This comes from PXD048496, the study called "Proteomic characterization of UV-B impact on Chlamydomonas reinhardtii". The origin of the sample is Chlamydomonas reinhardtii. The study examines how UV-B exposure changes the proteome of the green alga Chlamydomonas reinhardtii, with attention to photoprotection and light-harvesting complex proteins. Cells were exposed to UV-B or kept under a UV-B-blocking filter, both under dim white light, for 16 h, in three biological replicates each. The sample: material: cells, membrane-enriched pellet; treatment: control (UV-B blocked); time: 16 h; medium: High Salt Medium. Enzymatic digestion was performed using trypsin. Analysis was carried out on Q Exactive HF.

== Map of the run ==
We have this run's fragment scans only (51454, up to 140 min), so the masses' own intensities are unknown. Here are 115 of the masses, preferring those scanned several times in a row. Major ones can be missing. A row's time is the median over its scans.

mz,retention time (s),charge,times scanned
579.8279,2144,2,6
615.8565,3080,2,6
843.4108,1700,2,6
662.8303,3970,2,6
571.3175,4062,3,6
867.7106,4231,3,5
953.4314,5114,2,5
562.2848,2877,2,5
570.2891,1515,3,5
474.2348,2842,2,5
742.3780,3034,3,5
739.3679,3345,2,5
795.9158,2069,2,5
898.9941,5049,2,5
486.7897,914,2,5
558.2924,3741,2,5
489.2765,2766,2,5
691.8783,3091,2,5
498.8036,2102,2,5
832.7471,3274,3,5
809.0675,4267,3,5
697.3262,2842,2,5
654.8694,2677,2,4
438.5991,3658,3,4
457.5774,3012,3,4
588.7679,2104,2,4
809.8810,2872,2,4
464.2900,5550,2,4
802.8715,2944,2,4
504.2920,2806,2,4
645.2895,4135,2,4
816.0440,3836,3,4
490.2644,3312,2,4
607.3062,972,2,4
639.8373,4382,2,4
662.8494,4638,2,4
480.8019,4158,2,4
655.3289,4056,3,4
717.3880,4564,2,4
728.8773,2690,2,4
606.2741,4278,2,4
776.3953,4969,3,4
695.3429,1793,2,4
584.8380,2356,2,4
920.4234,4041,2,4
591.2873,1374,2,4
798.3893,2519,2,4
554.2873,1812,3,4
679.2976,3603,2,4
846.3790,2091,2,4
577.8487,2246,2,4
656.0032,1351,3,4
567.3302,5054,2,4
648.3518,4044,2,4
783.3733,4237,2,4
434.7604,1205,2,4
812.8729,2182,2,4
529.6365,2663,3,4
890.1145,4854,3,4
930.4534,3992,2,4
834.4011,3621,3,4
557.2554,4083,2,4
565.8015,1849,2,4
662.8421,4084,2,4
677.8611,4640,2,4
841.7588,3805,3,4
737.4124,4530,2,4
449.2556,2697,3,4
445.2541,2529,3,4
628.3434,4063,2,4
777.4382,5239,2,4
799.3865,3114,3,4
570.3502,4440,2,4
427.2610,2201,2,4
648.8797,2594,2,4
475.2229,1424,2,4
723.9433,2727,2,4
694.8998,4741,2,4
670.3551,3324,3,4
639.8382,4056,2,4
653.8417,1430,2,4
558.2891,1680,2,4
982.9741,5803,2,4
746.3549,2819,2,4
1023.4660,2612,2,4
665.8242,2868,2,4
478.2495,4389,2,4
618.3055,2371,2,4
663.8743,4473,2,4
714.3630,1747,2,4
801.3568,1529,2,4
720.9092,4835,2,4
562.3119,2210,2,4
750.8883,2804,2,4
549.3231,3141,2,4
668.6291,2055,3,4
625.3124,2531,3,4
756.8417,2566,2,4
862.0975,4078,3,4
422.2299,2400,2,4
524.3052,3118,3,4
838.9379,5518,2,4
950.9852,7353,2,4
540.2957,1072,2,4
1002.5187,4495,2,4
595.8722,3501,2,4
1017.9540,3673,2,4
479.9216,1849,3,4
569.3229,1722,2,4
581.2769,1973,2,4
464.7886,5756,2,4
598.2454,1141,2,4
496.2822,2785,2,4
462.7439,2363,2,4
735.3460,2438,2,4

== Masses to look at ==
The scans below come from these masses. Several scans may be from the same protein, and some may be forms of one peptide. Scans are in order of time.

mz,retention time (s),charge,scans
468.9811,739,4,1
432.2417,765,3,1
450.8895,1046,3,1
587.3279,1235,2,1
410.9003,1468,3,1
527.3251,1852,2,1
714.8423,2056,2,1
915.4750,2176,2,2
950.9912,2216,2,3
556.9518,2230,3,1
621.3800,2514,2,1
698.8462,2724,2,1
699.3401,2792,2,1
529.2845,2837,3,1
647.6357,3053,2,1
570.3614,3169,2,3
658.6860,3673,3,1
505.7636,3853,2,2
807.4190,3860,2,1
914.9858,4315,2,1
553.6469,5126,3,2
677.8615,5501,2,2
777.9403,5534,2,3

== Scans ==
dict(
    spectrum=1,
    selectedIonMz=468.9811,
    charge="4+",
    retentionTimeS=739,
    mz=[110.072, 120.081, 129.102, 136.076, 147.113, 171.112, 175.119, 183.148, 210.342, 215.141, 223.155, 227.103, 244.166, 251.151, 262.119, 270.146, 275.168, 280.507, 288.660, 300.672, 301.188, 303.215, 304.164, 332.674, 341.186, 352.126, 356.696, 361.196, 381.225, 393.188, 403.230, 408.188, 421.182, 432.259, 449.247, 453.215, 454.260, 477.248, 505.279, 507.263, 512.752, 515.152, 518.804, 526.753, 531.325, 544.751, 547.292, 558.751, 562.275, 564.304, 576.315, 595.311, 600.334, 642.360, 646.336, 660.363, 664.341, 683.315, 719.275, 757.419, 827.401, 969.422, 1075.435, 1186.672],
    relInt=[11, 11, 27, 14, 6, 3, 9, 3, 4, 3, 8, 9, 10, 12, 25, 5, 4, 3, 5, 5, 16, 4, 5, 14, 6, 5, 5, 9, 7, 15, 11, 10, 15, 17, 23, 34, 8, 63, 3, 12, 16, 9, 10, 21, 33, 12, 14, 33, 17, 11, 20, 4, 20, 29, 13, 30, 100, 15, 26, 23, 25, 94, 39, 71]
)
Matched peaks: 147.11 = y1, 303.22 = y2, 432.26 = y3, 531.33 = y4, 660.36 = y5, 757.42 = y6, 251.15 = b2, 969.42 = b8, 558.75 = b9++, 129.10 = y1-H2O, 642.36 = y5-H2O, 361.20 = b3-H2O, 223.16 = a2, 110.07 = imm. H, 120.08 = imm. F
Possible identities:
* HIQGDRM[Oxidation]DFPEVERK (firm)
Protein: 38 kDa ribosome-associated protein (Rap38, Q6Y682)

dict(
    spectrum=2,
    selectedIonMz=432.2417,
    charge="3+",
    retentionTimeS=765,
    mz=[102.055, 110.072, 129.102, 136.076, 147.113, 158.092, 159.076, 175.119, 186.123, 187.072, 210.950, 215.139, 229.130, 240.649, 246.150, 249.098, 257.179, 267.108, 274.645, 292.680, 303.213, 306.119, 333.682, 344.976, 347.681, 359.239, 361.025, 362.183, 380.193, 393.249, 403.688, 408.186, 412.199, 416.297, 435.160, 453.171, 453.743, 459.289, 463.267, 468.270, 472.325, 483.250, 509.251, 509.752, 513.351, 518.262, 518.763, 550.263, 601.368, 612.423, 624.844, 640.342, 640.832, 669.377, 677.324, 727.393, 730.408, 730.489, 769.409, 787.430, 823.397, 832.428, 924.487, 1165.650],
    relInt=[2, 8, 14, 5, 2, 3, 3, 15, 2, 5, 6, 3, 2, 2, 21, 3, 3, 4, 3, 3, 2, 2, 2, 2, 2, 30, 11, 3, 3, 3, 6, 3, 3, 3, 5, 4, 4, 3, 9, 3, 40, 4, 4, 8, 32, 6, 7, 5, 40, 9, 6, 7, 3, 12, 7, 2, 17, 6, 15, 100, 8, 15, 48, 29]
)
Matched peaks: 175.12 = y1, 359.24 = y3, 472.33 = y4, 601.37 = y5, 730.41 = y6, 787.43 = y7, 924.49 = y8, 347.68 = b6++, 823.40 = b7, 412.20 = b7++, 158.09 = y1-NH3, 229.13 = y2-NH3, 769.41 = y7-H2O, 453.74 = y8-H2O++, 518.26 = y9-H2O++, 518.76 = y9-NH3++, 274.65 = b5-NH3++, 677.32 = b6-NH3, 403.69 = b7-NH3++, 159.08 = internal GE-CO, 187.07 = internal GE, 249.10 = internal EH-H2O, 267.11 = internal EH, 362.18 = internal LEH-H2O, 380.19 = internal LEH, 453.17 = internal EHGE, 102.06 = imm. E, 110.07 = imm. H
Possible identities:
* KLEHGEELLAR (firm)
Protein: NADH dehydrogenase [ubiquinone] 1 beta subcomplex subunit 9 (CHLRE_11g467668v5, Q6UKY8)

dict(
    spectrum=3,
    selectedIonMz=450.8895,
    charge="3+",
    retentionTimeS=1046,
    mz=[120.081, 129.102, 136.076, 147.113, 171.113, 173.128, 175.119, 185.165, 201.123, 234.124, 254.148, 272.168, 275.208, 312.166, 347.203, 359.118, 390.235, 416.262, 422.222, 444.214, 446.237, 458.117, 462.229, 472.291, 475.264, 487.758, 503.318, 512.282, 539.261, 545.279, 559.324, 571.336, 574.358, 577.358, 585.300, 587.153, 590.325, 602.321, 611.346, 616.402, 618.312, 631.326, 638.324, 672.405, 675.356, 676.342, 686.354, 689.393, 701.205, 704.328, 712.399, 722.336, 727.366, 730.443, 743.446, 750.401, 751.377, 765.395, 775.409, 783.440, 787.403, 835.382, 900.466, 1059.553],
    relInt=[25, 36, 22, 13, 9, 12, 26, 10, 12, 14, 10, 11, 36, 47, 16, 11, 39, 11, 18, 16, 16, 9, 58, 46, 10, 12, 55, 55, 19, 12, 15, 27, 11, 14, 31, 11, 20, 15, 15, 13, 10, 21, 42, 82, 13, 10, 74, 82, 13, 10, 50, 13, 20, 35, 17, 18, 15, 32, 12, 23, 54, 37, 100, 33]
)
Matched peaks: 147.11 = y1, 275.21 = y2, 390.24 = y3, 503.32 = y4, 616.40 = y5, 730.44 = y6, 487.76 = y8++, 545.28 = y9++, 129.10 = y1-H2O, 234.12 = a2, 120.08 = imm. F
Possible identities:
* NFDDENLIDKK (firm)
Protein: 3-oxoacyl-[acyl-carrier-protein] synthase (CHLRE_11g467723v5, A0A2K3D7U3)

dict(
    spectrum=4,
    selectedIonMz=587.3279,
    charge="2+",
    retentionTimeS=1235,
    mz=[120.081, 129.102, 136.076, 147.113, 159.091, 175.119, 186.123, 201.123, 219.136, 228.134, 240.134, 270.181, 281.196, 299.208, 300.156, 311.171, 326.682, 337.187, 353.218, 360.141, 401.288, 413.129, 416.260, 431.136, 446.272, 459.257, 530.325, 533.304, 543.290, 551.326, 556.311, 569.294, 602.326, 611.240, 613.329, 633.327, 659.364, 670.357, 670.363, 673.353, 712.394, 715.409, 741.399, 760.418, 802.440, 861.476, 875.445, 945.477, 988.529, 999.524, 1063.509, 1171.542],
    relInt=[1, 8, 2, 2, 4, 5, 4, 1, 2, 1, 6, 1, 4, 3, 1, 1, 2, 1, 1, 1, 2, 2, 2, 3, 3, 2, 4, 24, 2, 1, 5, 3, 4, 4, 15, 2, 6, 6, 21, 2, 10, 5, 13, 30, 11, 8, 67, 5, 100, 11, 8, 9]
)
Matched peaks: 175.12 = y1, 401.29 = y3, 530.33 = y4, 659.36 = y5, 760.42 = y6, 875.45 = y7, 988.53 = y8, 186.12 = b2, 299.21 = b3, 999.52 = b9, 281.20 = b3-H2O, 360.14 = internal TEE
Possible identities:
* GKLDTEELLR (firm)
Protein: 38 kDa ribosome-associated protein (Rap38, Q6Y682)

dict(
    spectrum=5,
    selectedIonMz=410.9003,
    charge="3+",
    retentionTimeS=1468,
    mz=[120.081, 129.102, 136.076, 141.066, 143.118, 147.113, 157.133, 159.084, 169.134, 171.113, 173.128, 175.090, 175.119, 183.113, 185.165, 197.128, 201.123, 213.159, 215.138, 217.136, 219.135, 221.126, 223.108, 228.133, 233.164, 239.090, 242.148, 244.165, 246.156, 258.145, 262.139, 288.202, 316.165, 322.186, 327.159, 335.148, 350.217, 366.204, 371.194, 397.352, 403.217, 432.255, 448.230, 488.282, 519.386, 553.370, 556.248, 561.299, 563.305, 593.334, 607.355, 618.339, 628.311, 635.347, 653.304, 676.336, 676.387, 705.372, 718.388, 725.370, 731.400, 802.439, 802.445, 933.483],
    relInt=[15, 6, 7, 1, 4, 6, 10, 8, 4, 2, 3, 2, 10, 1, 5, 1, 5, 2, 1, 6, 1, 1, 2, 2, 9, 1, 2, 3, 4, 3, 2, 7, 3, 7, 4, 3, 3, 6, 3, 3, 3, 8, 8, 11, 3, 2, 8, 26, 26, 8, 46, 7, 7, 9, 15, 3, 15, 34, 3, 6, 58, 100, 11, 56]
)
Matched peaks: 175.12 = y1, 432.26 = y3, 561.30 = y4, 731.40 = y6, 366.20 = y6++, 802.44 = y7, 933.48 = y8, 157.13 = a2, 143.12 = internal GL-CO, 171.11 = internal GL, 242.15 = internal AGL, 258.15 = internal EK, 371.19 = internal AGLE
Possible identities:
* ALIMAGLEKER (firm)
Protein: 3-oxoacyl-[acyl-carrier-protein] synthase (CHLRE_11g467723v5, A0A2K3D7U3)

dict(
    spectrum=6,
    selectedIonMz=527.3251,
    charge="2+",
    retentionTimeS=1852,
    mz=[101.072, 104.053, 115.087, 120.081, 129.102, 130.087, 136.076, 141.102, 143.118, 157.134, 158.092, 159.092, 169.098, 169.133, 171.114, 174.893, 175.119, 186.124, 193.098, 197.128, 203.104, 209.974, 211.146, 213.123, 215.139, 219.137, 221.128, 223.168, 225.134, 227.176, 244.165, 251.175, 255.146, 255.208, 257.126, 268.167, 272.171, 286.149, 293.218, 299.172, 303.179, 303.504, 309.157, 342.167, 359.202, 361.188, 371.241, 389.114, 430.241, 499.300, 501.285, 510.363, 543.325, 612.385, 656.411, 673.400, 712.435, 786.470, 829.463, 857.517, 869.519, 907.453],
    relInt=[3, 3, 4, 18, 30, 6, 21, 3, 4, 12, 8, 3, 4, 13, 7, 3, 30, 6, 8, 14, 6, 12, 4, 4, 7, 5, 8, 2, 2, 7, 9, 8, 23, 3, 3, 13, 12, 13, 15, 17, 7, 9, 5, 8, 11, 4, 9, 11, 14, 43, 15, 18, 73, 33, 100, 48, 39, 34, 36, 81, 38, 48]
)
Matched peaks: 175.12 = y1, 272.17 = y2, 359.20 = y3, 430.24 = y4, 543.33 = y5, 656.41 = y6, 869.52 = y8, 299.17 = b3, 158.09 = y1-NH3, 255.15 = y2-NH3, 157.13 = a2
Possible identities:
* LANVLLASPR (firm)
Protein: Protein kinase domain-containing protein (CHLRE_05g238100v5, A0A2K3DSZ6)

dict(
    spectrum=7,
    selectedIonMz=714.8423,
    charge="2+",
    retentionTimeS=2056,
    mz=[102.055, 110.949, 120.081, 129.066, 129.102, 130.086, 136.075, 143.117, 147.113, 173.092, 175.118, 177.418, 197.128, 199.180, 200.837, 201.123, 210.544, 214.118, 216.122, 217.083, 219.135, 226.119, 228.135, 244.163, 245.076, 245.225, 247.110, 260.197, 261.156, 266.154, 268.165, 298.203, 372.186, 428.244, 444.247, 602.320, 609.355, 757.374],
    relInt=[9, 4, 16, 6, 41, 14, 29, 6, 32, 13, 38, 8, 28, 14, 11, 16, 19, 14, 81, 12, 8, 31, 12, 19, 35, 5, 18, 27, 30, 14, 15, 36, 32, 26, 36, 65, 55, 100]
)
Matched peaks: no ion series assigned
Possible identities: unidentified

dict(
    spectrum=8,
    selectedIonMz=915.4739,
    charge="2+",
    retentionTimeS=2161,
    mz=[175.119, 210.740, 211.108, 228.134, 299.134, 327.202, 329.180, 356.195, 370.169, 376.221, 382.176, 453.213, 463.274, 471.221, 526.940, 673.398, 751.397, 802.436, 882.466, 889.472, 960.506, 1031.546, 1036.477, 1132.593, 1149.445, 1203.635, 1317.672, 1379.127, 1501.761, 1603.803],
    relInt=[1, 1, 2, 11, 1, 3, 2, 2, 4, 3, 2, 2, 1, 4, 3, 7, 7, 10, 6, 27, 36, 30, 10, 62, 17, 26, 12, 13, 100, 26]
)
Matched peaks: 175.12 = y1, 673.40 = y6, 802.44 = y7, 889.47 = y8, 960.51 = y9, 1031.55 = y10, 1132.59 = y11, 1203.64 = y12, 1317.67 = y13, 1501.76 = y15, 228.13 = b2, 329.18 = b3, 211.11 = b2-NH3, 299.13 = internal PSN, 370.17 = internal PSNA, 471.22 = internal PSNAT
Possible identities:
* VQTPSNATAASELQSLGR (firm)
Protein: Uncharacterized protein (CHLRE_14g630847v5, A8IUU3)

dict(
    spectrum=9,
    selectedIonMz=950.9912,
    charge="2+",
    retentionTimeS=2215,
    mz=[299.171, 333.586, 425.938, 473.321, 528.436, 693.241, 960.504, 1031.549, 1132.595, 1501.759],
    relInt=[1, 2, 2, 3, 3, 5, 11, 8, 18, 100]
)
Compared with scan 8, this peptide measures about 71.03 Da heavier. Recurring here: scan 8's y9, y10, y11 and y15. Shifted by that mass: that scan's b2 to 299.17 (b3 here).
Matched peaks: 960.50 = y9, 1031.55 = y10, 1132.60 = y11, 1501.76 = y15, 299.17 = b3
Possible identities:
* AVQTPSNATAASELQSLGR (good)
Protein: Uncharacterized protein (CHLRE_14g630847v5, A8IUU3)

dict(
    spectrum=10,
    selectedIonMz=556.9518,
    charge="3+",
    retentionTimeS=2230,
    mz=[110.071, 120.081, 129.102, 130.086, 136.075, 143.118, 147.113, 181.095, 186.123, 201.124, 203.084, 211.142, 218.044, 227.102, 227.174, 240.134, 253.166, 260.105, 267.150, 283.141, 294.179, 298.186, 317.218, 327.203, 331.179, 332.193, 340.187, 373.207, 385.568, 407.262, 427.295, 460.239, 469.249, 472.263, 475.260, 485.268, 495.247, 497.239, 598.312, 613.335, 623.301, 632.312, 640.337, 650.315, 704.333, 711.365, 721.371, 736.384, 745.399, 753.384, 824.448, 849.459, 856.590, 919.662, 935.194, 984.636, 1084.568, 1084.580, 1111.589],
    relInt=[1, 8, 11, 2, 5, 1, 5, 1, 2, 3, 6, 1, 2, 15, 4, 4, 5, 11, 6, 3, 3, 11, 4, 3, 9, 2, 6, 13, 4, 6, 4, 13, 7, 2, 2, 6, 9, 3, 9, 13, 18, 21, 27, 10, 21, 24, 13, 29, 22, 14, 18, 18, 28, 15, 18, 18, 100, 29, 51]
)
Matched peaks: 147.11 = y1, 332.19 = y3, 632.31 = y5, 745.40 = y6, 373.21 = y6++, 1084.58 = y9, 203.08 = b2, 260.11 = b3, 129.10 = y1-H2O, 130.09 = y1-NH3, 201.12 = y2-NH3, 485.27 = y8-H2O++, 598.31 = y10-H2O++, 340.19 = internal PEL, 110.07 = imm. H, 136.08 = imm. Y
Possible identities:
* AMGVPEPELIHYNAK (firm)
Protein: 38 kDa ribosome-associated protein (Rap38, Q6Y682)

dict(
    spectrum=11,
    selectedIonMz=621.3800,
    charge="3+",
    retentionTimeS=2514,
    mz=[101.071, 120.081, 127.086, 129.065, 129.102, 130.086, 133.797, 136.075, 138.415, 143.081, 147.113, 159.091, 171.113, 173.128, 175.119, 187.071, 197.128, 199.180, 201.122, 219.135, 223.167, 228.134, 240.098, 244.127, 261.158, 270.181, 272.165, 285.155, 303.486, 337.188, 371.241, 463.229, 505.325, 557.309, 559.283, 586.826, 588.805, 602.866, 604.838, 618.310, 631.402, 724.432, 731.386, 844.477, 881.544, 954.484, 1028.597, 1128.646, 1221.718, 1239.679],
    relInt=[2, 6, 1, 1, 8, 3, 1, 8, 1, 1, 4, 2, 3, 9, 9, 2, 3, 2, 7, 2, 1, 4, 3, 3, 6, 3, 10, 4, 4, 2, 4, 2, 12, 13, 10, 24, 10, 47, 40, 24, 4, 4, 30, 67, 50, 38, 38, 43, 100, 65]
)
Matched peaks: 175.12 = y1, 881.54 = y8, 505.33 = y9++, 1221.72 = y11, 201.12 = b2, 272.17 = b3, 602.87 = y11-NH3++, 173.13 = a2, 101.07 = imm. Q
Possible identities:
* SLAALGKPDKPLQLAALR (good)
Protein: Signal recognition particle receptor subunit beta (CHLRE_17g718350v5, A8JII1)

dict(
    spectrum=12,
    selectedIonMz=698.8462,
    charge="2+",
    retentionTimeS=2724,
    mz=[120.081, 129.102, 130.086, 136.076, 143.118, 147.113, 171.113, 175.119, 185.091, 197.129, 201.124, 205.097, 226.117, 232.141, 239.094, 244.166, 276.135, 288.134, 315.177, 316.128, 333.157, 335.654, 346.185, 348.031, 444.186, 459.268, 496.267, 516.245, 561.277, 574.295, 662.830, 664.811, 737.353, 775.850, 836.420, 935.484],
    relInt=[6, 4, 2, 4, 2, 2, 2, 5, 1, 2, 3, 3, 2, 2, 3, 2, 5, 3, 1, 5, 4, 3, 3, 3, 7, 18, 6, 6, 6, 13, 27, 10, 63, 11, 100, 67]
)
Matched peaks: 175.12 = y1, 232.14 = y2, 346.19 = y3, 459.27 = y4, 574.30 = y5, 737.35 = y6, 836.42 = y7, 935.48 = y8, 561.28 = b5, 316.13 = b3-H2O, 444.19 = b4-H2O, 205.10 = internal GF, 276.14 = internal FQ, 333.16 = internal GFQ, 120.08 = imm. F, 136.08 = imm. Y
Possible identities:
* EGFQVVYDINGR (firm)
Protein: 38 kDa ribosome-associated protein (Rap38, Q6Y682)

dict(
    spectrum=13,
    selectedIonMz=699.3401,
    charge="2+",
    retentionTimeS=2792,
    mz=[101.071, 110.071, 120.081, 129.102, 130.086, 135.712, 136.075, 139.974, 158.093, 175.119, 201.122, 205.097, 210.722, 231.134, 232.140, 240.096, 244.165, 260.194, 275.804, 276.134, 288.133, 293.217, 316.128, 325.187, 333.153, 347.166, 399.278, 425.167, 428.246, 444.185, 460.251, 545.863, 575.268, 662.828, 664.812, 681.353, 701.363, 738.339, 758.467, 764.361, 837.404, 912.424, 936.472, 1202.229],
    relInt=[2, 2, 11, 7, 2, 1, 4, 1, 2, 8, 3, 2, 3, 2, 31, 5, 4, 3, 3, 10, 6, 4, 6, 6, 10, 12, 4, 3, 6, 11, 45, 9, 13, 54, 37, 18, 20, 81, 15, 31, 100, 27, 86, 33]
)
Relative to scan 12, this peptide measures about 0.99 Da heavier. The peaks in common include that scan's y1 and y2. Shifted by that mass: that scan's y3 to 347.17, y4 to 460.25, y6 to 738.34, y7 to 837.40, y8 to 936.47.
Matched peaks: 175.12 = y1, 232.14 = y2, 347.17 = y3, 460.25 = y4, 575.27 = y5, 738.34 = y6, 837.40 = y7, 936.47 = y8, 158.09 = y1-NH3, 316.13 = b3-H2O, 444.19 = b4-H2O, 205.10 = internal GF, 276.13 = internal FQ, 333.15 = internal GFQ, 101.07 = imm. Q, 120.08 = imm. F, 136.08 = imm. Y
Possible identities:
* EGFQVVYDIN[Deamidated]GR (firm)
Protein: 38 kDa ribosome-associated protein (Rap38, Q6Y682)

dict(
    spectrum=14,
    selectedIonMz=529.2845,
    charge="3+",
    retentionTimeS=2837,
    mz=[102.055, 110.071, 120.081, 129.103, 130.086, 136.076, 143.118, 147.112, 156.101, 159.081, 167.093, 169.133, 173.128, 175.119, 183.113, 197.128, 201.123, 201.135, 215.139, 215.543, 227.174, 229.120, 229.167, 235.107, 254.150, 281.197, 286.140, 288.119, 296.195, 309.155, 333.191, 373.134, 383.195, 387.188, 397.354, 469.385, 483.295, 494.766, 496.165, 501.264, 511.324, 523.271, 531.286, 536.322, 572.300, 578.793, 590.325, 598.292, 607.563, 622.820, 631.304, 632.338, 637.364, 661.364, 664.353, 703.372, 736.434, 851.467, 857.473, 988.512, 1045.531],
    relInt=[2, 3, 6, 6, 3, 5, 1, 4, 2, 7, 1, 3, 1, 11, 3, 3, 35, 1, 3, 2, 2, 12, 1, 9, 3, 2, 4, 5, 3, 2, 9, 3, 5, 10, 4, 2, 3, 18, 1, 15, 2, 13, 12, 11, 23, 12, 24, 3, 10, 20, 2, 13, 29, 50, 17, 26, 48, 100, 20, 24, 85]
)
Matched peaks: 175.12 = y1, 536.32 = y4, 637.36 = y5, 736.43 = y6, 851.47 = y7, 988.51 = y8, 494.77 = y8++, 1045.53 = y9, 523.27 = y9++, 622.82 = y11++, 229.12 = b2, 578.79 = y10-NH3++, 201.12 = a2, 197.13 = internal TL-H2O, 215.14 = internal TL, 227.17 = internal LI, 110.07 = imm. H, 120.08 = imm. F
Possible identities:
* DLIAQGHDVTLFTR (firm)
Protein: 38 kDa ribosome-associated protein (Rap38, Q6Y682)

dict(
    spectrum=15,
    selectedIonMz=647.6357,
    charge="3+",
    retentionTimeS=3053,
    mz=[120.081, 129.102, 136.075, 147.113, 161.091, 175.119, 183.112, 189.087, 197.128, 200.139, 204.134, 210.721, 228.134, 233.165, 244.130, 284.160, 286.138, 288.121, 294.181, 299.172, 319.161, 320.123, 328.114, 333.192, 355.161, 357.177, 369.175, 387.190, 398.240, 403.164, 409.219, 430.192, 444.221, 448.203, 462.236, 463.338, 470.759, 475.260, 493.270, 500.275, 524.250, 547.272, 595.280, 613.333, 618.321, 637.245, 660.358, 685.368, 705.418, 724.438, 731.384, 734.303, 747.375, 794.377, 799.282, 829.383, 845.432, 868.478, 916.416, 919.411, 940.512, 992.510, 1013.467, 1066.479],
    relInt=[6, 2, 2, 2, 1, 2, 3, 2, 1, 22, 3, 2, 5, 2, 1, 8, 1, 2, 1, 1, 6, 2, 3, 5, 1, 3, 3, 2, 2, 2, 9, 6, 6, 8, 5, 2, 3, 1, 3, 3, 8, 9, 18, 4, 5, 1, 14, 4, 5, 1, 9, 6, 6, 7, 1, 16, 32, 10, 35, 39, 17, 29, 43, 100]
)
Matched peaks: 175.12 = y1, 409.22 = y3, 524.25 = y4, 595.28 = y5, 829.38 = y7, 916.42 = y8, 1013.47 = y9, 387.19 = b4, 500.28 = b5, 369.18 = b4-H2O, 286.14 = internal TPS, 288.12 = internal ASE, 328.11 = internal PDD, 120.08 = imm. F
Possible identities:
* VASEIPDDTPSSFADFSR (firm)
Protein: 38 kDa ribosome-associated protein (Rap38, Q6Y682)

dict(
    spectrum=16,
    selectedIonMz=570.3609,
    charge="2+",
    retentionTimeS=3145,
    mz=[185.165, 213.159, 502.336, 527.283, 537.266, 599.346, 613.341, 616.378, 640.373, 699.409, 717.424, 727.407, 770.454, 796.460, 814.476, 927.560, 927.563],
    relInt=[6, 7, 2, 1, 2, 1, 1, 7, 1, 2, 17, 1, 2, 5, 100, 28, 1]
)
Matched peaks: 502.34 = y4, 616.38 = y5, 717.42 = y6, 814.48 = y7, 927.56 = y8, 213.16 = b2, 599.35 = y5-NH3, 699.41 = y6-H2O, 796.46 = y7-H2O, 185.17 = a2, 527.28 = internal PTNTL
Possible identities:
* LVLPTNTLIR (firm)
Protein: cytochrome-c oxidase (cox2b, Q9AU02)

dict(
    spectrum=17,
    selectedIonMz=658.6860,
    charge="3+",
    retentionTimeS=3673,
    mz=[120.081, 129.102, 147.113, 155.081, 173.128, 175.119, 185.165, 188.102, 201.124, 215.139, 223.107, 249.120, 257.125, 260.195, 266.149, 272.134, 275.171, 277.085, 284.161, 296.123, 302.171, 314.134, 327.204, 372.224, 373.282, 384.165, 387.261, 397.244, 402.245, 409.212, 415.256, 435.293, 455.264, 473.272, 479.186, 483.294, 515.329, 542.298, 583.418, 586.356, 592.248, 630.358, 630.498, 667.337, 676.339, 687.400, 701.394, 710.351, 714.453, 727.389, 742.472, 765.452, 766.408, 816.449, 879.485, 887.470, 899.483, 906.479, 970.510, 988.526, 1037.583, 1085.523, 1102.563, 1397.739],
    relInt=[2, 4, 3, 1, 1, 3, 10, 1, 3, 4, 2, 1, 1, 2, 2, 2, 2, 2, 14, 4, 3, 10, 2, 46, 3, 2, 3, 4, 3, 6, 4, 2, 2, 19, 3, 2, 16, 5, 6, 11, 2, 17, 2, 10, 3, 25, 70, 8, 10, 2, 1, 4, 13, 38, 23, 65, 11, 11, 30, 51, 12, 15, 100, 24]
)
Matched peaks: 147.11 = y1, 275.17 = y3, 372.22 = y4, 473.27 = y5, 586.36 = y6, 687.40 = y7, 816.45 = y8, 887.47 = y17++, 201.12 = b2, 302.17 = b3, 415.26 = b4, 129.10 = y1-H2O, 455.26 = y5-H2O, 899.48 = y9-CH4SO, 284.16 = b3-H2O, 397.24 = b4-H2O, 173.13 = a2, 387.26 = a4, 296.12 = internal PDT-H2O, 314.13 = internal PDT
Possible identities:
* LSTIVPDTLAM[Oxidation]ETLTPGAK (firm)
Protein: Uncharacterized protein (CHLRE_14g630847v5, A8IUU3)
Probably co-isolated: VLNTWADIINR (2+, m/z 657.86): 175.12 = y1, 327.20 = b3, 402.25 = y3, 515.33 = y4, 630.36 = y5, 701.39 = y6, 988.53 = y8, 1102.56 = y9

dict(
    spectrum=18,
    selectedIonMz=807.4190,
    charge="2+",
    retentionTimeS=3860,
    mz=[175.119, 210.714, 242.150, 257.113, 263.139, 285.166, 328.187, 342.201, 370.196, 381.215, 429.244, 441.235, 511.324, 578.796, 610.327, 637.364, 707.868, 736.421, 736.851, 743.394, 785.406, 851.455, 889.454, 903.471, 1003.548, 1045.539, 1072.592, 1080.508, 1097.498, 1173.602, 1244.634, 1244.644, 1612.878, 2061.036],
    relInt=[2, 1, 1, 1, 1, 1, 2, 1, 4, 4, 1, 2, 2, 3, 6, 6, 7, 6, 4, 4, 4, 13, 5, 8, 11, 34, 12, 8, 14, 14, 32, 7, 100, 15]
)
Compared with scan 14, this peptide measures about 27.99 Da heavier. Shared peaks include that scan's y1, y5, y6, y7 and y9. Shifted by that mass: that scan's b2 to 257.11.
Matched peaks: 175.12 = y1, 637.36 = y5, 736.42 = y6, 851.46 = y7, 1045.54 = y9, 1173.60 = y10, 1244.63 = y11, 257.11 = b2, 370.20 = b3, 441.24 = b4, 578.80 = y10-NH3++, 342.20 = a3
Possible identities:
* [Formyl]-DLIAQGHDVTLFTR (good)
Protein: 38 kDa ribosome-associated protein (Rap38, Q6Y682)

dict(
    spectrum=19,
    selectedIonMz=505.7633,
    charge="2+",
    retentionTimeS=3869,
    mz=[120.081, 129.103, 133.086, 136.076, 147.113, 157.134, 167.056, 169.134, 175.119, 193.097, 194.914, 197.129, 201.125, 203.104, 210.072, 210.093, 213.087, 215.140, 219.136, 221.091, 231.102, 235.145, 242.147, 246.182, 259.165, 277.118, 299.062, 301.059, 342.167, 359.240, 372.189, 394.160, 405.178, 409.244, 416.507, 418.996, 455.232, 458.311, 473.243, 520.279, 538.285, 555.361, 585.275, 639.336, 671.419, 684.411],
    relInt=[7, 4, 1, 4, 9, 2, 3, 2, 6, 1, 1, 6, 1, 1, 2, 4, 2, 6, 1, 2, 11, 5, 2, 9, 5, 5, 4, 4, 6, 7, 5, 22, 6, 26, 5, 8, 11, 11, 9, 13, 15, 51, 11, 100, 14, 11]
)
Matched peaks: 147.11 = y1, 246.18 = y2, 409.24 = y3, 538.29 = y4, 639.34 = y5, 372.19 = b3, 473.24 = b4, 129.10 = y1-H2O, 520.28 = y4-H2O, 455.23 = b4-H2O, 197.13 = internal LT-H2O, 215.14 = internal LT, 394.16 = internal TEY, 120.08 = imm. F, 136.08 = imm. Y
Possible identities:
* [Gln->pyro-Glu]-QFLTEYVK (firm)
Protein: cytochrome-c oxidase (cox2b, Q9AU02)

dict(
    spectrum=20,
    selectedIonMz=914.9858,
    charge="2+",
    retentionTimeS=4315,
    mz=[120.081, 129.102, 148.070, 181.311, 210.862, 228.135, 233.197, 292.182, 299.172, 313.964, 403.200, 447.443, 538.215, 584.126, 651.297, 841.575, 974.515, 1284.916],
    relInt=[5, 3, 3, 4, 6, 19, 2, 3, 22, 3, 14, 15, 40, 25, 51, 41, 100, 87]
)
Matched peaks: 538.22 = y4, 651.30 = y5, 974.52 = y8, 228.14 = b2, 299.17 = b3, 129.10 = y1-H2O
Possible identities:
* VQALNTDIPIILAC[Carbamidomethyl]C[Carbamidomethyl]K (good)
Protein: EF-hand domain-containing protein (CHLRE_08g375200v5, A0A2K3DHN4)

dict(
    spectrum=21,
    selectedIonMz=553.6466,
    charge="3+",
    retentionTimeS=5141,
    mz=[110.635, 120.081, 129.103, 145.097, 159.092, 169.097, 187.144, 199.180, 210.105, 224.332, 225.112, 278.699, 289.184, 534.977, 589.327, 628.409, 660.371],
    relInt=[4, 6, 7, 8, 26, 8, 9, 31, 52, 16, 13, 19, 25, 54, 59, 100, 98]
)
Matched peaks: 289.18 = y3, 145.10 = y3++, 589.33 = y6, 660.37 = y7, 129.10 = y1-H2O, 199.18 = a2, 169.10 = internal PA, 120.08 = imm. F, 159.09 = imm. W
Possible identities:
* LIFGLPATWAATQAAK (tentative)
Protein: Uncharacterized protein (CHLRE_14g630847v5, A8IUU3), if the peptide is right

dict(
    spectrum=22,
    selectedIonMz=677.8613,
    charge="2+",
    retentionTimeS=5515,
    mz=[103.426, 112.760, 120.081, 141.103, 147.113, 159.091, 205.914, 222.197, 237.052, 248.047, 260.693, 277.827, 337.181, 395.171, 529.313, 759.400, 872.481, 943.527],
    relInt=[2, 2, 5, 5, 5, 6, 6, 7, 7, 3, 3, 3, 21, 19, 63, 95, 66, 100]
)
Matched peaks: 147.11 = y1, 529.31 = y4, 759.40 = y6, 872.48 = y7, 943.53 = y8, 395.17 = b3-NH3, 159.09 = imm. W
Possible identities:
* QWPALTEPVWK (firm)
Protein: Uncharacterized protein (CHLRE_14g630847v5, A8IUU3)

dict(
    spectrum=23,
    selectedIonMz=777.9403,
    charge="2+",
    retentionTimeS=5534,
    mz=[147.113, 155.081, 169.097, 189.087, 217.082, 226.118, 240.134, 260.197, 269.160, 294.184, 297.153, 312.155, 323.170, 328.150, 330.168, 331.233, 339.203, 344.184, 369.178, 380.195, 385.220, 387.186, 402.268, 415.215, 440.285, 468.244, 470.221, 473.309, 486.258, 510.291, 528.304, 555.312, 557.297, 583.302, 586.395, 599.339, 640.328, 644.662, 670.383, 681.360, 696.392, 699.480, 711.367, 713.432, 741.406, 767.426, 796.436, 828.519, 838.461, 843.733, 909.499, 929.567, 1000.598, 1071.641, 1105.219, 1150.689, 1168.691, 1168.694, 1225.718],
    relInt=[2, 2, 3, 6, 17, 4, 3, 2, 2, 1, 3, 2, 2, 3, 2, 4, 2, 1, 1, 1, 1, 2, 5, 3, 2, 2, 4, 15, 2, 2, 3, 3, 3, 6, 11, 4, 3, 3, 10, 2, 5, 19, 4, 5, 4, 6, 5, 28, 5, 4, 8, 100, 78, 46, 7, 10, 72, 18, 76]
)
Matched peaks: 147.11 = y1, 260.20 = y2, 331.23 = y3, 402.27 = y4, 473.31 = y5, 586.40 = y6, 699.48 = y7, 828.52 = y8, 929.57 = y9, 1000.60 = y10, 1071.64 = y11, 1168.69 = y12, 1225.72 = y13, 217.08 = b2, 330.17 = b3, 387.19 = b4, 1150.69 = y12-H2O, 312.16 = b3-H2O, 369.18 = b4-H2O, 189.09 = a2, 155.08 = internal GP, 169.10 = internal PA, 226.12 = internal GPA, 240.13 = internal PAA, 297.15 = internal GPAA, 339.20 = internal LGPA, 344.18 = internal TEL, 470.22 = internal PAATE
Possible identities:
* SELGPAATELLAAALK (firm)
Protein: Uncharacterized protein (CHLRE_14g630847v5, A8IUU3)

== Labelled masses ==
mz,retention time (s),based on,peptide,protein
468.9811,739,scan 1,HIQGDRM[Oxidation]DFPEVERK,Rap38
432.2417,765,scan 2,KLEHGEELLAR,NADH dehydrogenase [ubiquinone] 1 beta subcomplex subunit 9 (Q6UKY8)
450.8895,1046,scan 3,NFDDENLIDKK,3-oxoacyl-[acyl-carrier-protein] synthase (A0A2K3D7U3)
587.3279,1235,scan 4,GKLDTEELLR,Rap38
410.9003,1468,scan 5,ALIMAGLEKER,3-oxoacyl-[acyl-carrier-protein] synthase (A0A2K3D7U3)
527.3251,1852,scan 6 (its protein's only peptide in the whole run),LANVLLASPR,Protein kinase domain-containing protein (A0A2K3DSZ6) (rests on one peptide)
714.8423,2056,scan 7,not assigned,-
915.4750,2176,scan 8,VQTPSNATAASELQSLGR,Uncharacterized protein (A8IUU3)
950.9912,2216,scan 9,AVQTPSNATAASELQSLGR,Uncharacterized protein (A8IUU3)
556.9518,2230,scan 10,AMGVPEPELIHYNAK,Rap38
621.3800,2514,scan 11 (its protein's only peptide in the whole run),SLAALGKPDKPLQLAALR,Signal recognition particle receptor subunit beta (A8JII1) (rests on one peptide)
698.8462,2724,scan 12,EGFQVVYDINGR,Rap38
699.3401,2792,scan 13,EGFQVVYDIN[Deamidated]GR,Rap38
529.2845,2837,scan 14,DLIAQGHDVTLFTR,Rap38
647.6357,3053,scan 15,VASEIPDDTPSSFADFSR,Rap38
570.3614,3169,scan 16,LVLPTNTLIR,cox2b
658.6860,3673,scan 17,LSTIVPDTLAM[Oxidation]ETLTPGAK,Uncharacterized protein (A8IUU3)
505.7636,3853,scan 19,[Gln->pyro-Glu]-QFLTEYVK,cox2b
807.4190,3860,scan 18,[Formyl]-DLIAQGHDVTLFTR,Rap38
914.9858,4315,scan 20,VQALNTDIPIILAC[Carbamidomethyl]C[Carbamidomethyl]K,EF-hand domain-containing protein (A0A2K3DHN4)
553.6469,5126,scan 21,LIFGLPATWAATQAAK (uncertain),"Uncharacterized protein (A8IUU3), if the peptide is right"
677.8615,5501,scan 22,QWPALTEPVWK,Uncharacterized protein (A8IUU3)
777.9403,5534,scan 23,SELGPAATELLAAALK,Uncharacterized protein (A8IUU3)

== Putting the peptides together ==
- Scans 1, 4, 10, 12, 13, 14, 15 and 18: 6 peptides of 38 kDa ribosome-associated protein (Rap38, Q6Y682). These scans cover residues 77-90, 95-112, 116-130, 134-145, 195-204 and 297-311 of its 401 residues.
- Scans 3 and 5: 2 peptides of 3-oxoacyl-[acyl-carrier-protein] synthase (CHLRE_11g467723v5, A0A2K3D7U3). These scans cover residues 89-99 and 118-128 of its 454 residues.
- Scans 8, 9, 17, 22 and 23: 5 peptides of Uncharacterized protein (CHLRE_14g630847v5, A8IUU3). These scans cover residues 39-76 and 352-378 of its 399 residues. Scan 21 may belong here too.
- Scans 16 and 19: 2 peptides of cytochrome-c oxidase (cox2b, Q9AU02). These scans cover residues 66-75 and 142-149 of its 153 residues.